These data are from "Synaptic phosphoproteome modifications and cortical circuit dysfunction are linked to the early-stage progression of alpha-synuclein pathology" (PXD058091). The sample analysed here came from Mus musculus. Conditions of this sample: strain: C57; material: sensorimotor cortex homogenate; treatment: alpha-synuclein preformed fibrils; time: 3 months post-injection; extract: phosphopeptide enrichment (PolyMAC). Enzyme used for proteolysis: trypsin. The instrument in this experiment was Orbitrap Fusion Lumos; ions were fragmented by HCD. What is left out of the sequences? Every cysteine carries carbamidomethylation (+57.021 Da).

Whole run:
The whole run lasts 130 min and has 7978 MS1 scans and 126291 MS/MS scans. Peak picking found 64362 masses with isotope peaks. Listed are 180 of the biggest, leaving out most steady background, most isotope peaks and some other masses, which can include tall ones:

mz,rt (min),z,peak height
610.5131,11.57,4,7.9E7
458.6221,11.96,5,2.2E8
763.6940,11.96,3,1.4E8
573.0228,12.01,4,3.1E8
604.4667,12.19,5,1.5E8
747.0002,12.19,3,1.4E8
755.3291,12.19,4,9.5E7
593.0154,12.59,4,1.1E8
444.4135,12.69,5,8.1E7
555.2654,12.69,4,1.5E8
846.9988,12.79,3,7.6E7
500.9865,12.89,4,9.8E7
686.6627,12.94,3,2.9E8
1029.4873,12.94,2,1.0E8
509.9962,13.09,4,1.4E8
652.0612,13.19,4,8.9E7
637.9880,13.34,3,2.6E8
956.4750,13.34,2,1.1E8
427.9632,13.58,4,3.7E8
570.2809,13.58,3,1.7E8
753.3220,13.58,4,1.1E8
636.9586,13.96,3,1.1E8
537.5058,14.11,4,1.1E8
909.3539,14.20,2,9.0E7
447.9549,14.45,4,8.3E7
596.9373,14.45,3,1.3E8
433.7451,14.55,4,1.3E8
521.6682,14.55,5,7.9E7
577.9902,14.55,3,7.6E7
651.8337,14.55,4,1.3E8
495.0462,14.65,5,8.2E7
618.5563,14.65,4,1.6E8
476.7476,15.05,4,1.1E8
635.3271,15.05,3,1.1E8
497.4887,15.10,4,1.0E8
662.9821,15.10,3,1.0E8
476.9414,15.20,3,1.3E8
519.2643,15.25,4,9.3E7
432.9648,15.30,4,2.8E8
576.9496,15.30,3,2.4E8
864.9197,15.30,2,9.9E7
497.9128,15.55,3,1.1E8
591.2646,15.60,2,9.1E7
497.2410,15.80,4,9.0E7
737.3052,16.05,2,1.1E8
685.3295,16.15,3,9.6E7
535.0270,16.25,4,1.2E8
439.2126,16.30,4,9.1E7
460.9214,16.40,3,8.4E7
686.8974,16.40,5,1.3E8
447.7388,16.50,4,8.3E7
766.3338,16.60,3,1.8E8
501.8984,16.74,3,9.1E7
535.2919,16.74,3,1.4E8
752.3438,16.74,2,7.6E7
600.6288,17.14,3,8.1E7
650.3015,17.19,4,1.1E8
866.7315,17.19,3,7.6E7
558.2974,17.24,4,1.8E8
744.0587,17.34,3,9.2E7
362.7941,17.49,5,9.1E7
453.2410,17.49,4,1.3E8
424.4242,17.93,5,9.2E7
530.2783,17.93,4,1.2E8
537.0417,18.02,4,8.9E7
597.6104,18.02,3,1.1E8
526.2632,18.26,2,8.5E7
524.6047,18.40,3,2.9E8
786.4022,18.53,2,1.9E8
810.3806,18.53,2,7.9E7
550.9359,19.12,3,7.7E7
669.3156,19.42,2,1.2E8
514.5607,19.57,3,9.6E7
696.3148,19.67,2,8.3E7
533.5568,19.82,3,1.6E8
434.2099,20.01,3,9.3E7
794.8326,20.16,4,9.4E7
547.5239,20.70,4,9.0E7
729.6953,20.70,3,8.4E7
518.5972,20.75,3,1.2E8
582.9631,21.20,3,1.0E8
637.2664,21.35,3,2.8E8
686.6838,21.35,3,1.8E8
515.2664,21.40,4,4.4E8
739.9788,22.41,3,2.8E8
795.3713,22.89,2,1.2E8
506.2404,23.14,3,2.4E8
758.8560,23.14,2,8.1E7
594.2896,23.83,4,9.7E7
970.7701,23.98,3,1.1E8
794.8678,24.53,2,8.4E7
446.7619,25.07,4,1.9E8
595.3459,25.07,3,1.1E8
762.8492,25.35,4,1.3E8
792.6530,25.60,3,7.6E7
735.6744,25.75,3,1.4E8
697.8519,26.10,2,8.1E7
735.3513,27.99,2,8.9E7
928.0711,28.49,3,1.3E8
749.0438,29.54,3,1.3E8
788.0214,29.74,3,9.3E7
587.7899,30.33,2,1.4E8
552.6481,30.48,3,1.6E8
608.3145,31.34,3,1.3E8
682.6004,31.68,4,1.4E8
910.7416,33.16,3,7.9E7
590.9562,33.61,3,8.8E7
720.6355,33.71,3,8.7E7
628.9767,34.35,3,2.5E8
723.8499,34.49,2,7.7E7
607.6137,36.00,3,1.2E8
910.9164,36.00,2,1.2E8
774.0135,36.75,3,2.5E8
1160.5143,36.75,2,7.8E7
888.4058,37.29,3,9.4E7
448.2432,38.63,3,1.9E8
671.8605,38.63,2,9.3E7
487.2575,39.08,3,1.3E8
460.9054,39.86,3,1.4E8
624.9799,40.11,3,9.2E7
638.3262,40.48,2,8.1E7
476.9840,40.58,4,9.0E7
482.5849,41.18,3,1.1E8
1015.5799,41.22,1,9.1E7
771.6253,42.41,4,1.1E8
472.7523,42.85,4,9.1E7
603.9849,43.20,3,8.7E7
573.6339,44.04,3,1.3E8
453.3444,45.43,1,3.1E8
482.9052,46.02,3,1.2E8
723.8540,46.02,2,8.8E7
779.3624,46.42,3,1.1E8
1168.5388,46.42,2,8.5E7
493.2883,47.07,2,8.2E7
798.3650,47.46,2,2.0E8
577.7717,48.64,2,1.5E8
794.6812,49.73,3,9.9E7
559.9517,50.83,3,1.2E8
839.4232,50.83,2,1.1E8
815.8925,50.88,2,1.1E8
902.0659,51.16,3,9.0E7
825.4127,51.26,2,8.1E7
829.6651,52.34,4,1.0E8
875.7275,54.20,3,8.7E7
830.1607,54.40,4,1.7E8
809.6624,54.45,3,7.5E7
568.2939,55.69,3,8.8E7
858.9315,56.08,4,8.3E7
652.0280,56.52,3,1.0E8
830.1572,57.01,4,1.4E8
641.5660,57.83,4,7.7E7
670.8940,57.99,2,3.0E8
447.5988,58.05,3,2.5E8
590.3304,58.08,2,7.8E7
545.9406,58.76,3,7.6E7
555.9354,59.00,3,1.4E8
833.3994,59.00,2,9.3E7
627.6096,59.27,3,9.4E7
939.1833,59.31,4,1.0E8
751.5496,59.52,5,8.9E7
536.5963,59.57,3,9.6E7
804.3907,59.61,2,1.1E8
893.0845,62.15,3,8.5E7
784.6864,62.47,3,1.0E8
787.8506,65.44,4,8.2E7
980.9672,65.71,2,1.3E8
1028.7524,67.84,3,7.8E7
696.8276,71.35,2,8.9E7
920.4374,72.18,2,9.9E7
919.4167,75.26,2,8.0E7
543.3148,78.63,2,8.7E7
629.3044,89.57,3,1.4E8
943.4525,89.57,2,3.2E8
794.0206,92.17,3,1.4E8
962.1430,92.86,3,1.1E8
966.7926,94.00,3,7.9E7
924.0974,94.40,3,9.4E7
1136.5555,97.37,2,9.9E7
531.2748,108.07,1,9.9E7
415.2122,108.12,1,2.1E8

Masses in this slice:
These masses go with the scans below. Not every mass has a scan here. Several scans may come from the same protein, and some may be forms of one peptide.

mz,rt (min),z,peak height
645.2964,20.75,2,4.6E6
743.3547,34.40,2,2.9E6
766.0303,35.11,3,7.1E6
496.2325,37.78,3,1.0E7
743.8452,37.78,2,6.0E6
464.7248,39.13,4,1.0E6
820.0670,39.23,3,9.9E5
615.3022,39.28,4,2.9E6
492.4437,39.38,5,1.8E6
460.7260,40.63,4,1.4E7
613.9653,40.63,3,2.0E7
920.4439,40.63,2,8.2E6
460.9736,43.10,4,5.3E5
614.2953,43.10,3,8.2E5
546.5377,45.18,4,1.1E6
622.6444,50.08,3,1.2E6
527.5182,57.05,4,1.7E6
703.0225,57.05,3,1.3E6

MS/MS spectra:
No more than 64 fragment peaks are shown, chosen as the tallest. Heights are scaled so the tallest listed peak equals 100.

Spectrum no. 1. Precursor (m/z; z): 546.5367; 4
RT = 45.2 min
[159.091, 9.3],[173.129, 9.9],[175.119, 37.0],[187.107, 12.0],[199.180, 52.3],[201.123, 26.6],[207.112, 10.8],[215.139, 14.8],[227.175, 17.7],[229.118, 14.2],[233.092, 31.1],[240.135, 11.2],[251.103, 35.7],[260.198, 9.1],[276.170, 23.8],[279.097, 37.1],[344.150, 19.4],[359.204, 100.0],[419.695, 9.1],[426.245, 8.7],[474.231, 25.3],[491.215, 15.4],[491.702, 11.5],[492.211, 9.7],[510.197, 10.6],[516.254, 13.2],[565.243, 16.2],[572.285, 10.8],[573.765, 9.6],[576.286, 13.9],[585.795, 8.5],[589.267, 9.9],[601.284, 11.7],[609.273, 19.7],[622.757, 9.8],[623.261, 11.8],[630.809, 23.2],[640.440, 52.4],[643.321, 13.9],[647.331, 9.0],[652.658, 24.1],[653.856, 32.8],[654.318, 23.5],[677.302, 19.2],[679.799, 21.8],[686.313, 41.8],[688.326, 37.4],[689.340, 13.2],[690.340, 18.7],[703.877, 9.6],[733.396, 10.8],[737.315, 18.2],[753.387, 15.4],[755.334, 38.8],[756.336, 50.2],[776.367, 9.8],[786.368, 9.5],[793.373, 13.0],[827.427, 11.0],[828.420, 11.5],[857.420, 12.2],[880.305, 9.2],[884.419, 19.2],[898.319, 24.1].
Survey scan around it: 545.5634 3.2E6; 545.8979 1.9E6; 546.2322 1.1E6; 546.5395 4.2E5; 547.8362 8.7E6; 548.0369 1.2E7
Annotation: 199.180 [a2]; 652.658 [y17^3]; 654.318 [y6]; 884.419 [y8]; 690.340 [y18^3]; 227.175 [b2]; 753.387 [y7]; 643.321 [y12^2]; 793.373 [y14^2]; 857.420 [y15^2]; 585.795 [y11^2]
ID: LILEKYHDGTKMVSADAYK with an M+1 precursor (99%)
From: 2',3'-cyclic-nucleotide 3'-phosphodiesterase (Cnp, P16330)

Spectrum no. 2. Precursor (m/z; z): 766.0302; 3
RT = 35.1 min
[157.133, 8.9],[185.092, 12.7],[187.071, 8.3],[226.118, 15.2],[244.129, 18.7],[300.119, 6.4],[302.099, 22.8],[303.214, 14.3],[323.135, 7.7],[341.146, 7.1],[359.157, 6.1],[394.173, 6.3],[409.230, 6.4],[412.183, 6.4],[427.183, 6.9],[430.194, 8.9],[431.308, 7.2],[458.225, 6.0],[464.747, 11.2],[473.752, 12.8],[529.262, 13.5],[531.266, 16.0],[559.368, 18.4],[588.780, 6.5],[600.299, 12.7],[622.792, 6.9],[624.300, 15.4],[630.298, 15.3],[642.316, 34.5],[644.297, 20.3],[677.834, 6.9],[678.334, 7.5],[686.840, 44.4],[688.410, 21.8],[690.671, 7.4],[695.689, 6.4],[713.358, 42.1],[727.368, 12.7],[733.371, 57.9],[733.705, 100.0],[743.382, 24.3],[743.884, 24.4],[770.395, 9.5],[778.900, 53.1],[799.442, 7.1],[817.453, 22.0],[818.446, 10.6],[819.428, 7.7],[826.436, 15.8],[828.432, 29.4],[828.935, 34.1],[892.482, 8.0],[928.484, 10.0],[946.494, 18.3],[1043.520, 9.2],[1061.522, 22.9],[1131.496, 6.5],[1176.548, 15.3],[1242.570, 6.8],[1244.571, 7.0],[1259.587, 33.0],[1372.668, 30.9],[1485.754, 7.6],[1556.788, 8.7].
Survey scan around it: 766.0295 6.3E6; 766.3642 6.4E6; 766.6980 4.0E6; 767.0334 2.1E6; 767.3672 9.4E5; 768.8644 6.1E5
Annotation: 644.297 [y11-H2O^2]; 458.225 [y8^2]
ID: MVGTVIMMKM(ox)NEDGLTPEQR (25%); MVGTVIM(ox)MKMNEDGLTPEQR (15%); MVGTVIMM(ox)KMNEDGLTPEQR (15%); GEAGPTGPMGAMGPLGPRGM(ox)PGER (5%); something unlisted (40%)
From: Visinin-like protein 1 (Vsnl1, P62761), if the peptide is right

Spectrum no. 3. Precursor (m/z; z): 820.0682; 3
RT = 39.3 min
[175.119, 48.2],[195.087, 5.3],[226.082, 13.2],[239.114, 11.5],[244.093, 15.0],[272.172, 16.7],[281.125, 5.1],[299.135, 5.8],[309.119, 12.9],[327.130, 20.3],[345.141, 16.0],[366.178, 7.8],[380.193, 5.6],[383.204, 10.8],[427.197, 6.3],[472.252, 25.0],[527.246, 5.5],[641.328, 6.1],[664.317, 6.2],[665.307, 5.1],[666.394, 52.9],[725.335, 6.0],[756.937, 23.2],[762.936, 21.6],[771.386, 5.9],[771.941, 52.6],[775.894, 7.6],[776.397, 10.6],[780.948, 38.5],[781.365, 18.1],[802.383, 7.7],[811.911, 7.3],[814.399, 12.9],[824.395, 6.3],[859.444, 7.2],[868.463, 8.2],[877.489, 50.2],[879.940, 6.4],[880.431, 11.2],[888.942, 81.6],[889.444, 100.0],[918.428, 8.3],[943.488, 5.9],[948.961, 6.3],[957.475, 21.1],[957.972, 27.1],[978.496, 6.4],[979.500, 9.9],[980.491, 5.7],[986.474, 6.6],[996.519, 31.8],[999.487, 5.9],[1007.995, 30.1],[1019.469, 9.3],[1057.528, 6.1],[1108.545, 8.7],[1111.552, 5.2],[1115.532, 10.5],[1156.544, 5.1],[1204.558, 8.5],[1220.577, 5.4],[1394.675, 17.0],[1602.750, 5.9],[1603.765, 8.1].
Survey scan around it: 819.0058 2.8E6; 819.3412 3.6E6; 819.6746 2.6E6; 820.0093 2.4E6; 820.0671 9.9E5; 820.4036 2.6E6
Annotation: 889.444 [y15^2 isotope]; 888.942 [y15^2]; 175.119 [y1]; 996.519 [y9]; 1007.995 [y17^2]; 957.972 [y16^2 isotope]; 957.475 [y16^2]; 327.130 [b3-H2O]; 781.365 [int. PERPWD]; 1394.675 [y12]; 345.141 [b3]; 244.093 [b2]; 226.082 [b2-H2O]; 814.399 [precursor-NH3^3]; 239.114 [int. TH]; 880.431 [y15-NH3^2]; 383.204 [int. PER]; 776.397 [y13^2 isotope]; 979.500 [y9-NH3]; 1019.469 [b18-H2O^2]; 868.463 [y8]; 366.178 [int. HLD]; 775.894 [y13^2]; 879.940 [y15-H2O^2]; 948.961 [y16-NH3^2]; 1057.528 [y18^2]; 999.487 [y17-NH3^2]; 527.246 [b5-H2O]; 1111.552 [y10]
ID: ENTVTHPERPWDQGGITHLDR (99%)
From: Protein O-linked-mannose beta-1,4-N-acetylglucosaminyltransferase 2 (Pomgnt2, Q8BW41)

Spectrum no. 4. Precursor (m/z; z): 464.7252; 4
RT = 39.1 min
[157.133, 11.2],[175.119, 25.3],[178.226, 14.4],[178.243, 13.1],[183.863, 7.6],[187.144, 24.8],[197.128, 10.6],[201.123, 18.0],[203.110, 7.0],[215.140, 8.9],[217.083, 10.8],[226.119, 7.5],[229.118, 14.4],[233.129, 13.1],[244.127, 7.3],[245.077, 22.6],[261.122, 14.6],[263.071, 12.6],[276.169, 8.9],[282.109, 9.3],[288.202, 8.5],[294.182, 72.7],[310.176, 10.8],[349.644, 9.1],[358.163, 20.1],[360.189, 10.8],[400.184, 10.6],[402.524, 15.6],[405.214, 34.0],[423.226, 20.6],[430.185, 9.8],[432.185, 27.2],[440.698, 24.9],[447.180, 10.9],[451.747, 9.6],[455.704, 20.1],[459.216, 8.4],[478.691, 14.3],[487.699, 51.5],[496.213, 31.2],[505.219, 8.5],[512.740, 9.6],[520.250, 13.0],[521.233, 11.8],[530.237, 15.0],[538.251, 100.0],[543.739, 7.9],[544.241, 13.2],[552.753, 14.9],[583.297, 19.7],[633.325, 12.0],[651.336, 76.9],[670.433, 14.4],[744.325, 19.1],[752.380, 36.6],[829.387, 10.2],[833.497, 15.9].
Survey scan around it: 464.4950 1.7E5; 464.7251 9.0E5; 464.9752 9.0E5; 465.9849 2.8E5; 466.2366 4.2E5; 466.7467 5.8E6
Annotation: 538.251 [y4]; 651.336 [y5]; 294.182 [y2]; 487.699 [b8-NH3^2]; 752.380 [y6]; 405.214 [y3-H2O]; 496.213 [b8^2]; 432.185 [b7^2]; 187.144 [int. IT-CO]; 245.077 [int. DE]; 423.226 [y3]; 358.163 [int. LDE]; 201.123 [int. LD-CO]; 402.524 [b10^3]; 552.753 [b9^2]; 229.118 [int. LD]; 544.241 [b9-NH3^2]; 263.071 [b2]; 633.325 [y5-H2O]; 217.083 [int. DE-CO]; 197.128 [int. IT-H2O]; 215.140 [int. IT]; 276.169 [y2-H2O]; 203.110 [y3-H2O^2]
ID: M(ox)DKNKDDQITLDEFK (99%)
From: Visinin-like protein 1 (Vsnl1, P62761)

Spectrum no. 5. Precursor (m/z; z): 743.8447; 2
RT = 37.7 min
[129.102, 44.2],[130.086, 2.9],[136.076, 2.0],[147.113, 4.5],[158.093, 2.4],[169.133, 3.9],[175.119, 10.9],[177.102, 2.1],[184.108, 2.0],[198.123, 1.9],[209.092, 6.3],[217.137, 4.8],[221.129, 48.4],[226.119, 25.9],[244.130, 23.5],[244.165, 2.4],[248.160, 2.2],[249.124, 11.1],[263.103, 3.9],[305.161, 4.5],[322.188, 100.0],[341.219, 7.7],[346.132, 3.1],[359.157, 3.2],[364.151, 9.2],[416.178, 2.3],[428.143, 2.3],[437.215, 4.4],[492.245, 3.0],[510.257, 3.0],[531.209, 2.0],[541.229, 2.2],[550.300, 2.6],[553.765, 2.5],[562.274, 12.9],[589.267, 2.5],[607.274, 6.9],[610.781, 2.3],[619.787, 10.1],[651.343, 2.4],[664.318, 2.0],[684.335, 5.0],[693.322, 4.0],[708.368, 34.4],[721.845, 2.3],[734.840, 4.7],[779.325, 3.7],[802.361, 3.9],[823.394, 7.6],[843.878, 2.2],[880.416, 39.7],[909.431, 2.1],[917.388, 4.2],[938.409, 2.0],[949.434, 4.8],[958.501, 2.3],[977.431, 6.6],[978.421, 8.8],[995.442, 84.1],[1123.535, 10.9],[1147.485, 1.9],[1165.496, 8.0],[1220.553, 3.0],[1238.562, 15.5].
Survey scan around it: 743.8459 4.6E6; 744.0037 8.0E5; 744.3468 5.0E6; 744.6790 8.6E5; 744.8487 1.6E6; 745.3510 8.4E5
Annotation: 322.188 [y2]; 995.442 [y9]; 221.129 [a2]; 880.416 [y8]; 708.368 [y6]; 244.130 [int. DK]; 1238.562 [y11]; 562.274 [y10^2]; 249.124 [b2]; 175.119 [y1]; 1123.535 [y10]; 619.787 [y11^2]; 364.151 [b3]; 978.421 [y9-NH3]; 1165.496 [b11]; 823.394 [y7]; 607.274 [b5]; 977.431 [y9-H2O]; 734.840 [precursor-H2O^2]; 305.161 [y2-NH3]; 437.215 [y3]; 693.322 [y12^2]; 263.103 [int. FD]; 779.325 [b7]; 359.157 [int. DKN(deam)]; 1220.553 [y11-H2O]; 492.245 [b4]; 550.300 [y4]; 553.765 [y10-NH3^2]; 589.267 [b5-H2O]; 651.343 [y5]; 158.093 [y1-NH3]; 610.781 [y11-H2O^2]; 416.178 [int. DKN(deam)G]; 1147.485 [b11-H2O]
ID: TFDKN(deam)GDGTIDFR (99%)
From: Visinin-like protein 1 (Vsnl1, P62761) (or a close relative)

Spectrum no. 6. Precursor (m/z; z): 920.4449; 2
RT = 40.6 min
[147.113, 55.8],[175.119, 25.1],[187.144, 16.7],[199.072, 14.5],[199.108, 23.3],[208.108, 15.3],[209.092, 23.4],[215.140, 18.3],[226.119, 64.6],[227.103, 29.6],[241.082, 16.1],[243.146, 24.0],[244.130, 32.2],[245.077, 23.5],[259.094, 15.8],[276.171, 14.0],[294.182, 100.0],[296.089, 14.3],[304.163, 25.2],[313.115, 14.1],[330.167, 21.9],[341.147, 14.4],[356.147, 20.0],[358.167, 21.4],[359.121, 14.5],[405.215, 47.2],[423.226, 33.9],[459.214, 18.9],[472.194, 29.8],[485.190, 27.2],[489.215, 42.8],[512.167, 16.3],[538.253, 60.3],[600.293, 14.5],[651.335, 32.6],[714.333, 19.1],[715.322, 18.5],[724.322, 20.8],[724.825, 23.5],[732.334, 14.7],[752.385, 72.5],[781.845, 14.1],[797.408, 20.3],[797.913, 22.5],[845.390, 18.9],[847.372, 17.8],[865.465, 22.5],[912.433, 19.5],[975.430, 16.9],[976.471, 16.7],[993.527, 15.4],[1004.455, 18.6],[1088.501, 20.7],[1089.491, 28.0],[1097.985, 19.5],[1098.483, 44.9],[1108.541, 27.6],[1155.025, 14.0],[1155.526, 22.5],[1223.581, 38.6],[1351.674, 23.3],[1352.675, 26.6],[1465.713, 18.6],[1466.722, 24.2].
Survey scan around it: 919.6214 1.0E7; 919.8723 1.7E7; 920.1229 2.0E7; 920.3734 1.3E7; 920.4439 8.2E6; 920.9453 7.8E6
Relative to scan 4, the neutral mass is about 16.00 Da lighter. Shared peaks include that scan's y2, y3, y4, y5 and y6.
Annotation: 294.182 [y2]; 752.385 [y6]; 538.253 [y4]; 147.113 [y1]; 405.215 [y3-H2O]; 489.215 [b4]; 1223.581 [y10]; 423.226 [y3]; 651.335 [y5]; 244.130 [int. DK]; 472.194 [b4-NH3]; 1108.541 [y9]; 1352.675 [y11 isotope]; 1466.722 [y12 isotope]; 243.146 [int. KN]; 245.077 [int. DE]; 1351.674 [y11]; 865.465 [y7]; 797.913 [y13^2 isotope]; 330.167 [int. TLD]; 1088.501 [b9]; 797.408 [y13^2]; 714.333 [b6-H2O]; 1465.713 [y12]; 215.140 [int. IT]; 847.372 [b7]; 975.430 [b8]; 187.144 [int. IT-CO]; 993.527 [y8]; 732.334 [b6]; 359.121 [int. DDQ]; 600.293 [b5-NH3]; 276.171 [y2-H2O]
ID: MDKNKDDQITLDEFK (99%)
From: Visinin-like protein 1 (Vsnl1, P62761)

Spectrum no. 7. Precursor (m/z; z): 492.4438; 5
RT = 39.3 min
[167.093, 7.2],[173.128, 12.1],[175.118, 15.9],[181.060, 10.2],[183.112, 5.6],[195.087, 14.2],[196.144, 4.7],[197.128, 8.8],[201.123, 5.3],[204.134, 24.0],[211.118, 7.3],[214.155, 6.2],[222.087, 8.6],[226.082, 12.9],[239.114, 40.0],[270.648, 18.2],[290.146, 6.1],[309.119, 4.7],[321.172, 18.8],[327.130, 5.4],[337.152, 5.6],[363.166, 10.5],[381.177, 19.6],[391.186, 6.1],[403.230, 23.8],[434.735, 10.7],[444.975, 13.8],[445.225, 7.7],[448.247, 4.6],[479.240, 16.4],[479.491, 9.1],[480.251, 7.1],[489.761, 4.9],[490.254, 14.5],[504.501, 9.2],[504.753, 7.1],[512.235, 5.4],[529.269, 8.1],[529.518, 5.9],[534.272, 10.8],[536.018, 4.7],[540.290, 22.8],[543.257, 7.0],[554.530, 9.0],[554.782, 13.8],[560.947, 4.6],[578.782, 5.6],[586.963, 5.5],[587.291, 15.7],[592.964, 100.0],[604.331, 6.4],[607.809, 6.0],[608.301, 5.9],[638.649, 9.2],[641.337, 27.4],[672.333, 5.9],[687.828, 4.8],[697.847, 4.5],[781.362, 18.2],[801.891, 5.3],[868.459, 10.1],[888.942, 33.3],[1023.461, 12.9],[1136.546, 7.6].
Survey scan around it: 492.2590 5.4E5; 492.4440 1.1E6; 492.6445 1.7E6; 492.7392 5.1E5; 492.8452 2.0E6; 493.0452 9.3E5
Same neutral mass as scan 3, in a different charge state and at about the same time. Shared peaks include that scan's y1, y8 and y15^2.
Annotation: 592.964 [y15^3]; 239.114 [int. TH]; 888.942 [y15^2]; 641.337 [y5]; 403.230 [y3]; 540.290 [y4]; 321.172 [y5^2]; 270.648 [y4^2]; 781.362 [int. PERPWD]; 175.118 [y1]; 490.254 [y9-NH3^2]; 226.082 [b2-H2O]; 173.128 [int. TV-CO]; 434.735 [y8^2]; 868.459 [y8]; 638.649 [y16^3]; 211.118 [int. TH-CO]; 290.146 [y2]; 672.333 [y17^3]; 183.112 [int. TV-H2O]; 327.130 [b3-H2O]; 201.123 [int. TV]; 489.761 [y9-H2O^2]; 697.847 [y12^2]
ID: ENTVTHPERPWDQGGITHLDR (99%)
From: Protein O-linked-mannose beta-1,4-N-acetylglucosaminyltransferase 2 (Pomgnt2, Q8BW41)

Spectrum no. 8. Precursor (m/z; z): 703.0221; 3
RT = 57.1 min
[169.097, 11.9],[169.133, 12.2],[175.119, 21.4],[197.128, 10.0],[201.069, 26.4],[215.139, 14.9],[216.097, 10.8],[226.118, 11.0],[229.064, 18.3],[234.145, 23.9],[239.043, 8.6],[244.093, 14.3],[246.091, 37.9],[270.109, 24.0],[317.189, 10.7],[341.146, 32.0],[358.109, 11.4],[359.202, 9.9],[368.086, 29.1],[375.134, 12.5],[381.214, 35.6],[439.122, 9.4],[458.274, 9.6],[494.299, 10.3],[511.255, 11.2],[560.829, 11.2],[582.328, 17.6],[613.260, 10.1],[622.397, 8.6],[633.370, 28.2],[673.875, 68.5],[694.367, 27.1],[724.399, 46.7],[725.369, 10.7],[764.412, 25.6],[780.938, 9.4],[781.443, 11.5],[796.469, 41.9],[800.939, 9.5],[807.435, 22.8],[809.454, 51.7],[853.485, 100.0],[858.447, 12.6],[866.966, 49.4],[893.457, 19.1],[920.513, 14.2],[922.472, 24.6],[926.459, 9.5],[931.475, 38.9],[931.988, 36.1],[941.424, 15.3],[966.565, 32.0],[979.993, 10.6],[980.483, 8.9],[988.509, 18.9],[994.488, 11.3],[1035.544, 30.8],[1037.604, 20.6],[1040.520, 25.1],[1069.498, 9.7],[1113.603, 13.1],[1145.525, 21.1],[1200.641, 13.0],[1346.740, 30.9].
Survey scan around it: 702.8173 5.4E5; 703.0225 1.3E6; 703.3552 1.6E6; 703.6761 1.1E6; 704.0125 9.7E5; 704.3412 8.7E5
Annotation: 673.875 [y11^2]; 809.454 [y14^2]; 866.966 [y15^2]; 724.399 [y12^2]; 246.091 [b2]; 381.214 [y3]; 1346.740 [y11]; 234.145 [y2]; 988.509 [y17^2]; 229.064 [b2-NH3]; 858.447 [y15-NH3^2]; 375.134 [b3]; 781.443 [y13^2 isotope]; 358.109 [b3-NH3]; 560.829 [y9^2]; 979.993 [y17-NH3^2]; 494.299 [y4]; 800.939 [y14-NH3^2]; 780.938 [y13^2]; 622.397 [y5]
ID: MNEDGLTPEQRVDKIFSK (99%)
From: Visinin-like protein 1 (Vsnl1, P62761)

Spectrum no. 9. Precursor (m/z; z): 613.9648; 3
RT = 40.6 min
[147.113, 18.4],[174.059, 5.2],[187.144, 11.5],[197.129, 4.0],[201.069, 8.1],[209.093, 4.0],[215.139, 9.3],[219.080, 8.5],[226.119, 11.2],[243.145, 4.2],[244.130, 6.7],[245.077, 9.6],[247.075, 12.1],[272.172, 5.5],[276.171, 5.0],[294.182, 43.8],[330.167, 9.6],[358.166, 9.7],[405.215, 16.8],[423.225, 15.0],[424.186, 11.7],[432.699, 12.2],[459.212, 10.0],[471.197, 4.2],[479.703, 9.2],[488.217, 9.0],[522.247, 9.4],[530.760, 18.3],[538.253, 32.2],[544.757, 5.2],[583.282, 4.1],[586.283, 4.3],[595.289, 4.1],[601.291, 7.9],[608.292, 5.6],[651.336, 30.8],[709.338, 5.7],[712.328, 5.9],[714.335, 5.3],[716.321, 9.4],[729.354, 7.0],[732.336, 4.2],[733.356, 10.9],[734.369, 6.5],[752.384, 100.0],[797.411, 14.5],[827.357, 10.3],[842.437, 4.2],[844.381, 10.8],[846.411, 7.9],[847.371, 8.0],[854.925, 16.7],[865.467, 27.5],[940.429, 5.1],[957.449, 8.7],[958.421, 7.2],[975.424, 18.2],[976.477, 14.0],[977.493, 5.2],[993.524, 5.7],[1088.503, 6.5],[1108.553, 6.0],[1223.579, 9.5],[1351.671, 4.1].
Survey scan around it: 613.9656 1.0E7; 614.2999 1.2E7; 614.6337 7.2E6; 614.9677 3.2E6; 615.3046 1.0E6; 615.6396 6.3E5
The same neutral mass as scan 6, in a different charge state and at about the same time. The peaks in common include that scan's y5, y6, y7, y8, y9, y10, y11 and y13^2.
Annotation: 752.384 [y6]; 294.182 [y2]; 538.253 [y4]; 651.336 [y5]; 865.467 [y7]; 147.113 [y1]; 975.424 [b8]; 405.215 [y3-H2O]; 854.925 [y14^2]; 423.225 [y3]; 797.411 [y13^2]; 247.075 [b2]; 424.186 [b7^2]; 187.144 [int. IT-CO]; 733.356 [y12^2]; 459.212 [int. TLDE]; 330.167 [int. TLD]; 245.077 [int. DE]; 1223.579 [y10]; 215.139 [int. IT]; 479.703 [b8-NH3^2]; 488.217 [b8^2]; 219.080 [a2]; 847.371 [b7]; 846.411 [y14-NH3^2]; 244.130 [int. DK]; 734.369 [y6-H2O]; 1088.503 [b9]; 1108.553 [y9]; 709.338 [b12^2]; 993.524 [y8]; 608.292 [precursor-NH3^3]; 544.757 [b9^2]; 276.171 [y2-H2O]; 243.145 [int. KN]; 732.336 [b6]; 1351.671 [y11]; 197.129 [int. IT-H2O]
ID: MDKNKDDQITLDEFK (99%)
From: Visinin-like protein 1 (Vsnl1, P62761)

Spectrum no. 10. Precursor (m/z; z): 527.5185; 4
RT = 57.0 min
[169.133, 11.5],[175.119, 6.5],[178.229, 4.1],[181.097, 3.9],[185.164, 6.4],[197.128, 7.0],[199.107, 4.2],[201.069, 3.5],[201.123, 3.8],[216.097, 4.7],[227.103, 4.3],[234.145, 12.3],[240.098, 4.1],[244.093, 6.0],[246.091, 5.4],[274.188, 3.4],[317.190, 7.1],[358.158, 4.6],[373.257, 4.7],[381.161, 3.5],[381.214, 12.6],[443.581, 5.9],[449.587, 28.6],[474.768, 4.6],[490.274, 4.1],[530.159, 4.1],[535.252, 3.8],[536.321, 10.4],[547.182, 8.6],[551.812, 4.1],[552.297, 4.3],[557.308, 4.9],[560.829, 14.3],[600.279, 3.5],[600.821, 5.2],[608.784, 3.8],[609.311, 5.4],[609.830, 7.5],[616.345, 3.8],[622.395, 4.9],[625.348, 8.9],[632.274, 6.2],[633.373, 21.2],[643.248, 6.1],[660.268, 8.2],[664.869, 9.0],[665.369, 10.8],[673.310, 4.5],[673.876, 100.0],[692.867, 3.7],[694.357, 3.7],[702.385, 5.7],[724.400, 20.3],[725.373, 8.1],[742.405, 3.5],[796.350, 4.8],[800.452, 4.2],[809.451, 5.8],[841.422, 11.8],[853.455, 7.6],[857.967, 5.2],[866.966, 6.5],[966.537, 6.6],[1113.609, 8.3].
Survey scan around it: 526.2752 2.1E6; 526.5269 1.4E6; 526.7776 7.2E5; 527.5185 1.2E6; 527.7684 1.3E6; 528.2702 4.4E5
Same neutral mass as scan 8, at another charge and at about the same time. Recurring here: scan 8's y2, y3, y5, y9^2, y11^2, y12^2, y14^2 and y15^2.
Annotation: 673.876 [y11^2]; 449.587 [y11^3]; 724.400 [y12^2]; 560.829 [y9^2]; 381.214 [y3]; 234.145 [y2]; 665.369 [y11-NH3^2]; 664.869 [y11-H2O^2]; 625.348 [y10^2]; 547.182 [b5]; 660.268 [b6]; 866.966 [y15^2]; 632.274 [a6]; 244.093 [int. NE]; 809.451 [y14^2]; 246.091 [b2]; 857.967 [y15-H2O^2]; 622.395 [y5]; 216.097 [int. NE-CO]; 227.103 [int. PE]; 800.452 [y14-H2O^2]; 199.107 [int. TP]; 530.159 [b5-NH3]; 181.097 [int. TP-H2O]; 616.345 [y10-H2O^2]
ID: MNEDGLTPEQRVDKIFSK (99%)
From: Visinin-like protein 1 (Vsnl1, P62761)

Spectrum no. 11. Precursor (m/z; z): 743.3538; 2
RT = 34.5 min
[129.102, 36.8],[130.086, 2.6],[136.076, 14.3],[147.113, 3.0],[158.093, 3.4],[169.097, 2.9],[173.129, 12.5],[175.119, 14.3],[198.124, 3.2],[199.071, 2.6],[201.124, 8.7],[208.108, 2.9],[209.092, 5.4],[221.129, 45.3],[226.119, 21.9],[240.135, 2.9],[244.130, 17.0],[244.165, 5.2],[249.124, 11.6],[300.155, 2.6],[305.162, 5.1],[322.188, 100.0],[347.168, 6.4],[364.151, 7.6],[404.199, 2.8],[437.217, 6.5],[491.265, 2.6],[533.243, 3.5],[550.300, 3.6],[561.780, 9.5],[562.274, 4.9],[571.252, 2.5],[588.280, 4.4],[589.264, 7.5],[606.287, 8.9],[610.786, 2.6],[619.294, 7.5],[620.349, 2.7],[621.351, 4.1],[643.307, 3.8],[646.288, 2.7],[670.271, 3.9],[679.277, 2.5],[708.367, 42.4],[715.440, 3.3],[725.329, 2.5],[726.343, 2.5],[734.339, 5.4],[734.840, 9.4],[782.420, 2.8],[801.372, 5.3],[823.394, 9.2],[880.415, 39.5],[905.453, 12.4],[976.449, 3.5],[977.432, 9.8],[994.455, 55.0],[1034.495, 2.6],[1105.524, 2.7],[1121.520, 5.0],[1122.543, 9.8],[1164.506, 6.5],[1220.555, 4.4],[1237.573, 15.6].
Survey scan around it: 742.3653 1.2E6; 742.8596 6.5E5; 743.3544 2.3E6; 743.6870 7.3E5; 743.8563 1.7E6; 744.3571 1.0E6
Compared with scan 5, the neutral mass is about 0.98 Da lighter. The peaks in common include scan 5's b3, y1, y2, y3, y4, y6, y7 and y8. Shifted by that mass, divided by the ion's charge: that scan's b5 to 606.287, b11 to 1164.506, y9 to 994.455, y10 to 1122.543, y10^2 to 561.780.
Annotation: 322.188 [y2]; 994.455 [y9]; 221.129 [a2]; 708.367 [y6]; 880.415 [y8]; 244.130 [int. DK]; 1237.573 [y11]; 175.119 [y1]; 249.124 [b2]; 1122.543 [y10]; 977.432 [y9-NH3]; 561.780 [y10^2]; 734.840 [precursor-NH3^2]; 823.394 [y7]; 606.287 [b5]; 364.151 [b3]; 619.294 [y11^2]; 589.264 [b5-NH3]; 1164.506 [b11]; 437.217 [y3]; 734.339 [precursor-H2O^2]; 305.162 [y2-NH3]; 1220.555 [y11-NH3]; 588.280 [b5-H2O]; 550.300 [y4]; 976.449 [y9-H2O]; 158.093 [y1-NH3]; 1105.524 [y10-NH3]; 646.288 [b6-NH3]; 610.786 [y11-NH3^2]
ID: TFDKNGDGTIDFR (99%)
From: Visinin-like protein 1 (Vsnl1, P62761) (or a close relative)

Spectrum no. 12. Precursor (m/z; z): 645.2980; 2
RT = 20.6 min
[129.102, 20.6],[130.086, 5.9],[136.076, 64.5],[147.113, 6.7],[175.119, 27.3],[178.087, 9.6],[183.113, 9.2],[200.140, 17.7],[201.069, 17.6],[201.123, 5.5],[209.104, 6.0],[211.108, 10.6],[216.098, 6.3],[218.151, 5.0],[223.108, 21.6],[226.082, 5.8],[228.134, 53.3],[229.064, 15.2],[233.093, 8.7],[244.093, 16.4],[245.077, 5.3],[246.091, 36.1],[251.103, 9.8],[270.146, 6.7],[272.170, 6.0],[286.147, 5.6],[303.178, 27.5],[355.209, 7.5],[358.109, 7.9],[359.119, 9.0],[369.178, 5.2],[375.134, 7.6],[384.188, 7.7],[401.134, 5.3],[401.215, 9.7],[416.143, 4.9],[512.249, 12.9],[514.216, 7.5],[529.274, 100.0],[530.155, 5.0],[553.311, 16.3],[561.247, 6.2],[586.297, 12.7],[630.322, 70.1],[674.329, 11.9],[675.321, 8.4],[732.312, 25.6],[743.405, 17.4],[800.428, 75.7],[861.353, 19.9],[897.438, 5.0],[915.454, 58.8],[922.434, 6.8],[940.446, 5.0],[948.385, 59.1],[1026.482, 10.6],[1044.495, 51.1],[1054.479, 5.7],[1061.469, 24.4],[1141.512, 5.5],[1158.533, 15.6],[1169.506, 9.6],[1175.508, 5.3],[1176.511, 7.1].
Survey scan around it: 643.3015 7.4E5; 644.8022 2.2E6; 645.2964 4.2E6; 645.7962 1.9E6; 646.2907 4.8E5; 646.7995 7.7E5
Against scan 8, the neutral mass is about 817.46 Da lighter. Shared peaks include that scan's b2 and b3. Moved by the same mass: scan 8's y11 to 529.274 (y4 here).
Annotation: 529.274 [y4]; 800.428 [y7]; 630.322 [y5]; 915.454 [y8]; 1044.495 [y9]; 246.091 [b2]; 303.178 [y2]; 175.119 [y1]; 743.405 [y6]; 244.093 [int. NE]; 1158.533 [y10]; 229.064 [b2-NH3]; 512.249 [y4-NH3]; 1026.482 [y9-H2O]; 359.119 [int. NED]; 358.109 [b3-NH3]; 375.134 [b3]; 216.098 [int. NE-CO]; 226.082 [int. NE-H2O]; 1141.512 [y10-NH3]; 245.077 [int. ED]; 530.155 [b5-NH3]; 897.438 [y8-H2O]; 416.143 [int. NEDG]
ID: MNEDGLTPEQR (90%)
From: Visinin-like protein 1 (Vsnl1, P62761)

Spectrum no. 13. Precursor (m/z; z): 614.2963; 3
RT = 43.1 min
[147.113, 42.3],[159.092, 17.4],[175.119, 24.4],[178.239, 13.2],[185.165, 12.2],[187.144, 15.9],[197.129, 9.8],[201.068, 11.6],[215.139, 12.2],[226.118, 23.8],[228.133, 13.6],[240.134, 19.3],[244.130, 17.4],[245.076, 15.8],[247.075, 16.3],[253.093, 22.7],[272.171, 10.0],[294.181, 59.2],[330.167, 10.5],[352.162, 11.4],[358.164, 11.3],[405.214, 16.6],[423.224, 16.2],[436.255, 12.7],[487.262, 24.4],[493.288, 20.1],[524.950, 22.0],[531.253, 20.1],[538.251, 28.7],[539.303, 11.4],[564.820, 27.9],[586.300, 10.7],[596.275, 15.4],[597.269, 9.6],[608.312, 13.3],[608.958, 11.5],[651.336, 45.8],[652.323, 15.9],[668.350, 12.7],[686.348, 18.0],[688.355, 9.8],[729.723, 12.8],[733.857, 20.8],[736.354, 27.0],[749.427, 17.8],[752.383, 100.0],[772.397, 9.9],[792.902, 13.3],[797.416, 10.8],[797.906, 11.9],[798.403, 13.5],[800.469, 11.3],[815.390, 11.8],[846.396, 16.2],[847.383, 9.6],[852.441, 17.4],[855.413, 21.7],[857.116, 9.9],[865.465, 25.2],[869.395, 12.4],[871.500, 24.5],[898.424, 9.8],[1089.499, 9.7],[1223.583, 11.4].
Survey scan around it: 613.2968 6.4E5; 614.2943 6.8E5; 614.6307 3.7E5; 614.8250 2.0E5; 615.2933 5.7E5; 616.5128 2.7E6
Against scan 6, this peptide measures about 0.99 Da heavier. Shared peaks include scan 6's y1, y2, y3, y4, y5, y6, y7 and y10. Moved by the same mass, divided by the ion's charge: scan 6's b9 to 1089.499, y13^2 to 797.906.
Annotation: 752.383 [y6]; 294.181 [y2]; 651.336 [y5]; 147.113 [y1]; 538.251 [y4]; 865.465 [y7]; 855.413 [y14^2]; 733.857 [y12^2]; 405.214 [y3-H2O]; 247.075 [b2]; 423.224 [y3]; 652.323 [b11^2]; 798.403 [y13^2 isotope]; 797.906 [y13^2]; 1223.583 [y10]; 358.164 [b6-H2O^2]; 330.167 [int. TLD]; 1089.499 [b9]
ID: MDKN(deam)KDDQITLDEFK (95%)
From: Visinin-like protein 1 (Vsnl1, P62761)

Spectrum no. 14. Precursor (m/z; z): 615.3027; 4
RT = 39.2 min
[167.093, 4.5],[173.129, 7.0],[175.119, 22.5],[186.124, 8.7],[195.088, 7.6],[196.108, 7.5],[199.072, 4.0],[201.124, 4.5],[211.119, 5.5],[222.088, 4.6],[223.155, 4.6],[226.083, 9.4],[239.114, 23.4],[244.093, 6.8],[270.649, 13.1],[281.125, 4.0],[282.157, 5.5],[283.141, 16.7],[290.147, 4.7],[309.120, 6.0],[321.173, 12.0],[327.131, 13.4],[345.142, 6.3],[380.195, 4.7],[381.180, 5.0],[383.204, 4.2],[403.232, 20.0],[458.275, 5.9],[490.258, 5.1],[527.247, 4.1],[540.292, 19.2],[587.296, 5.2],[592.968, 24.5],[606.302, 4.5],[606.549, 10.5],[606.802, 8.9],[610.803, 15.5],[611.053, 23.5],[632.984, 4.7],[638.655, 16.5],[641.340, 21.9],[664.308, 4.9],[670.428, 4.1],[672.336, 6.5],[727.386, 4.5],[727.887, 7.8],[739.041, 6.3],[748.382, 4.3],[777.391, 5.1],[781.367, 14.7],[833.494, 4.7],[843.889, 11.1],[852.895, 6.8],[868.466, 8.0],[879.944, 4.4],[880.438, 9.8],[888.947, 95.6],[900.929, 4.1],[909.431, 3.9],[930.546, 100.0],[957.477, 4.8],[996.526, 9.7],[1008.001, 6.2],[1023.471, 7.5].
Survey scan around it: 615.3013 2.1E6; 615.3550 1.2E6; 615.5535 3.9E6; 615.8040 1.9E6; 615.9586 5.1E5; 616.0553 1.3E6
Same neutral mass as scan 7, in a different charge state and at about the same time. Recurring here: scan 7's y4^2, y5, y5^2, y8, y15^2, y15^3, y16^3 and y17^3.
Annotation: 888.947 [y15^2]; 592.968 [y15^3]; 611.053 [precursor-NH3^4]; 239.114 [int. TH]; 175.119 [y1]; 641.340 [y5]; 403.232 [y3]; 540.292 [y4]; 638.655 [y16^3]; 610.803 [precursor-H2O^4]; 781.367 [int. PERPWD]; 327.131 [b3-H2O]; 270.649 [y4^2]; 321.173 [y5^2]; 843.889 [b15-H2O^2]; 880.438 [y15-NH3^2]; 996.526 [y9]; 226.083 [b2-H2O]; 868.466 [y8]; 173.129 [int. TV-CO]; 244.093 [b2]; 852.895 [b15^2]; 672.336 [y17^3]; 345.142 [b3]; 739.041 [y19^3]; 1008.001 [y17^2]; 211.119 [int. TH-CO]; 490.258 [y9-NH3^2]; 381.180 [b7-H2O^2]; 664.308 [b6-H2O]; 957.477 [y16^2]; 290.147 [y2]; 201.124 [int. TV]; 879.944 [y15-H2O^2]; 383.204 [int. PER]; 527.247 [b5-H2O]; 900.929 [b16-NH3^2]; 909.431 [b16^2]
ID: ENTVTHPERPWDQGGITHLDR (99%)
From: Protein O-linked-mannose beta-1,4-N-acetylglucosaminyltransferase 2 (Pomgnt2, Q8BW41)

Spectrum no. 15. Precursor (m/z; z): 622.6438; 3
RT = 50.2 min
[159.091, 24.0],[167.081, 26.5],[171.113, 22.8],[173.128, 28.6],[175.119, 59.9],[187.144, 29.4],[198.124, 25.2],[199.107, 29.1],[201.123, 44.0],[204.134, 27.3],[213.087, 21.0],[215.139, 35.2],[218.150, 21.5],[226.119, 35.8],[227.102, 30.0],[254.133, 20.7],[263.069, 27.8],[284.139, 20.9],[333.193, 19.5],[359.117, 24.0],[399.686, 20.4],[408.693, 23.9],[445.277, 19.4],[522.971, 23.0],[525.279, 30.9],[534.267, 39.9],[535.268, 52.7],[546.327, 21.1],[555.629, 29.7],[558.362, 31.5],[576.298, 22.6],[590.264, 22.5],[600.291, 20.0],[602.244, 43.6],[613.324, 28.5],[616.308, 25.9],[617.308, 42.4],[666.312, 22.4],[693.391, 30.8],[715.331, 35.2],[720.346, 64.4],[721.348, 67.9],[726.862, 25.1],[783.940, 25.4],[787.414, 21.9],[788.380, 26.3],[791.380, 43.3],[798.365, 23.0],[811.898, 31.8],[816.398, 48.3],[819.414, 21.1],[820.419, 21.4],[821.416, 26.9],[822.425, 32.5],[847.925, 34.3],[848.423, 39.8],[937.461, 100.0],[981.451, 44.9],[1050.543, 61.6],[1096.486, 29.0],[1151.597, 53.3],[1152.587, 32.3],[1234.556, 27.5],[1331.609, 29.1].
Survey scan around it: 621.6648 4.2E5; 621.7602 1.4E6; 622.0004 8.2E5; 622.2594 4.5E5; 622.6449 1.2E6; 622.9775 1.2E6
Annotation: 937.461 [y8]; 1050.543 [y9]; 1151.597 [y10]; 201.123 [y2-NH3]; 602.244 [b5]; 226.119 [b2-H2O]; 715.331 [b6]; 822.425 [y7]; 811.898 [y14^2]; 693.391 [y6]; 227.102 [b2-NH3]; 359.117 [int. DDQ]; 408.693 [b7^2]; 798.365 [b7-H2O]; 576.298 [y10^2]; 218.150 [y2]; 546.327 [y5]; 399.686 [b7-H2O^2]
ID: N(deam)KDDQITLDEFKEAAK (90%); NKDDQ(deam)ITLDEFKEAAK (5%)
The peaks do not settle the modification site.
From: Visinin-like protein 1 (Vsnl1, P62761)

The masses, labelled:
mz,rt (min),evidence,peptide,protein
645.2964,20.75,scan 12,MNEDGLTPEQR,Vsnl1
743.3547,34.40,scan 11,TFDKNGDGTIDFR,Vsnl1 (or a close relative)
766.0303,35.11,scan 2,MVGTVIMMKM(ox)NEDGLTPEQR (only a guess),"Vsnl1, if the peptide is right"
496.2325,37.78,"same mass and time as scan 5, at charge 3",TFDKN(deam)GDGTIDFR,Vsnl1 (or a close relative)
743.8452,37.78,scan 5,TFDKN(deam)GDGTIDFR,Vsnl1 (or a close relative)
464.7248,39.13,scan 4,M(ox)DKNKDDQITLDEFK,Vsnl1
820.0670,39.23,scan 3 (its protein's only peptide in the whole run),ENTVTHPERPWDQGGITHLDR,Pomgnt2 (rests on one peptide)
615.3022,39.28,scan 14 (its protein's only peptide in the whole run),ENTVTHPERPWDQGGITHLDR,Pomgnt2 (rests on one peptide)
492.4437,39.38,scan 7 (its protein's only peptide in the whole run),ENTVTHPERPWDQGGITHLDR,Pomgnt2 (rests on one peptide)
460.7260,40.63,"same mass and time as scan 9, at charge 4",MDKNKDDQITLDEFK,Vsnl1
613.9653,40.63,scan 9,MDKNKDDQITLDEFK,Vsnl1
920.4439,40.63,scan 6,MDKNKDDQITLDEFK,Vsnl1
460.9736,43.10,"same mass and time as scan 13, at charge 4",MDKN(deam)KDDQITLDEFK,Vsnl1
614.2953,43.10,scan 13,MDKN(deam)KDDQITLDEFK,Vsnl1
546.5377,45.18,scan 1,LILEKYHDGTKMVSADAYK with an M+1 precursor,Cnp
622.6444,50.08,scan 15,N(deam)KDDQITLDEFKEAAK (site uncertain),Vsnl1
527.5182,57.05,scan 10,MNEDGLTPEQRVDKIFSK,Vsnl1
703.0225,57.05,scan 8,MNEDGLTPEQRVDKIFSK,Vsnl1

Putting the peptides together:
- Scans 4, 5, 6, 8, 9, 10, 11, 12, 13 and 15: 5 peptides of Visinin-like protein 1 (Vsnl1, P62761). These scans cover residues 71-83 and 140-176 of its 191 residues. 1 of the peptides could also come from a close relative. Scan 2 may belong here too.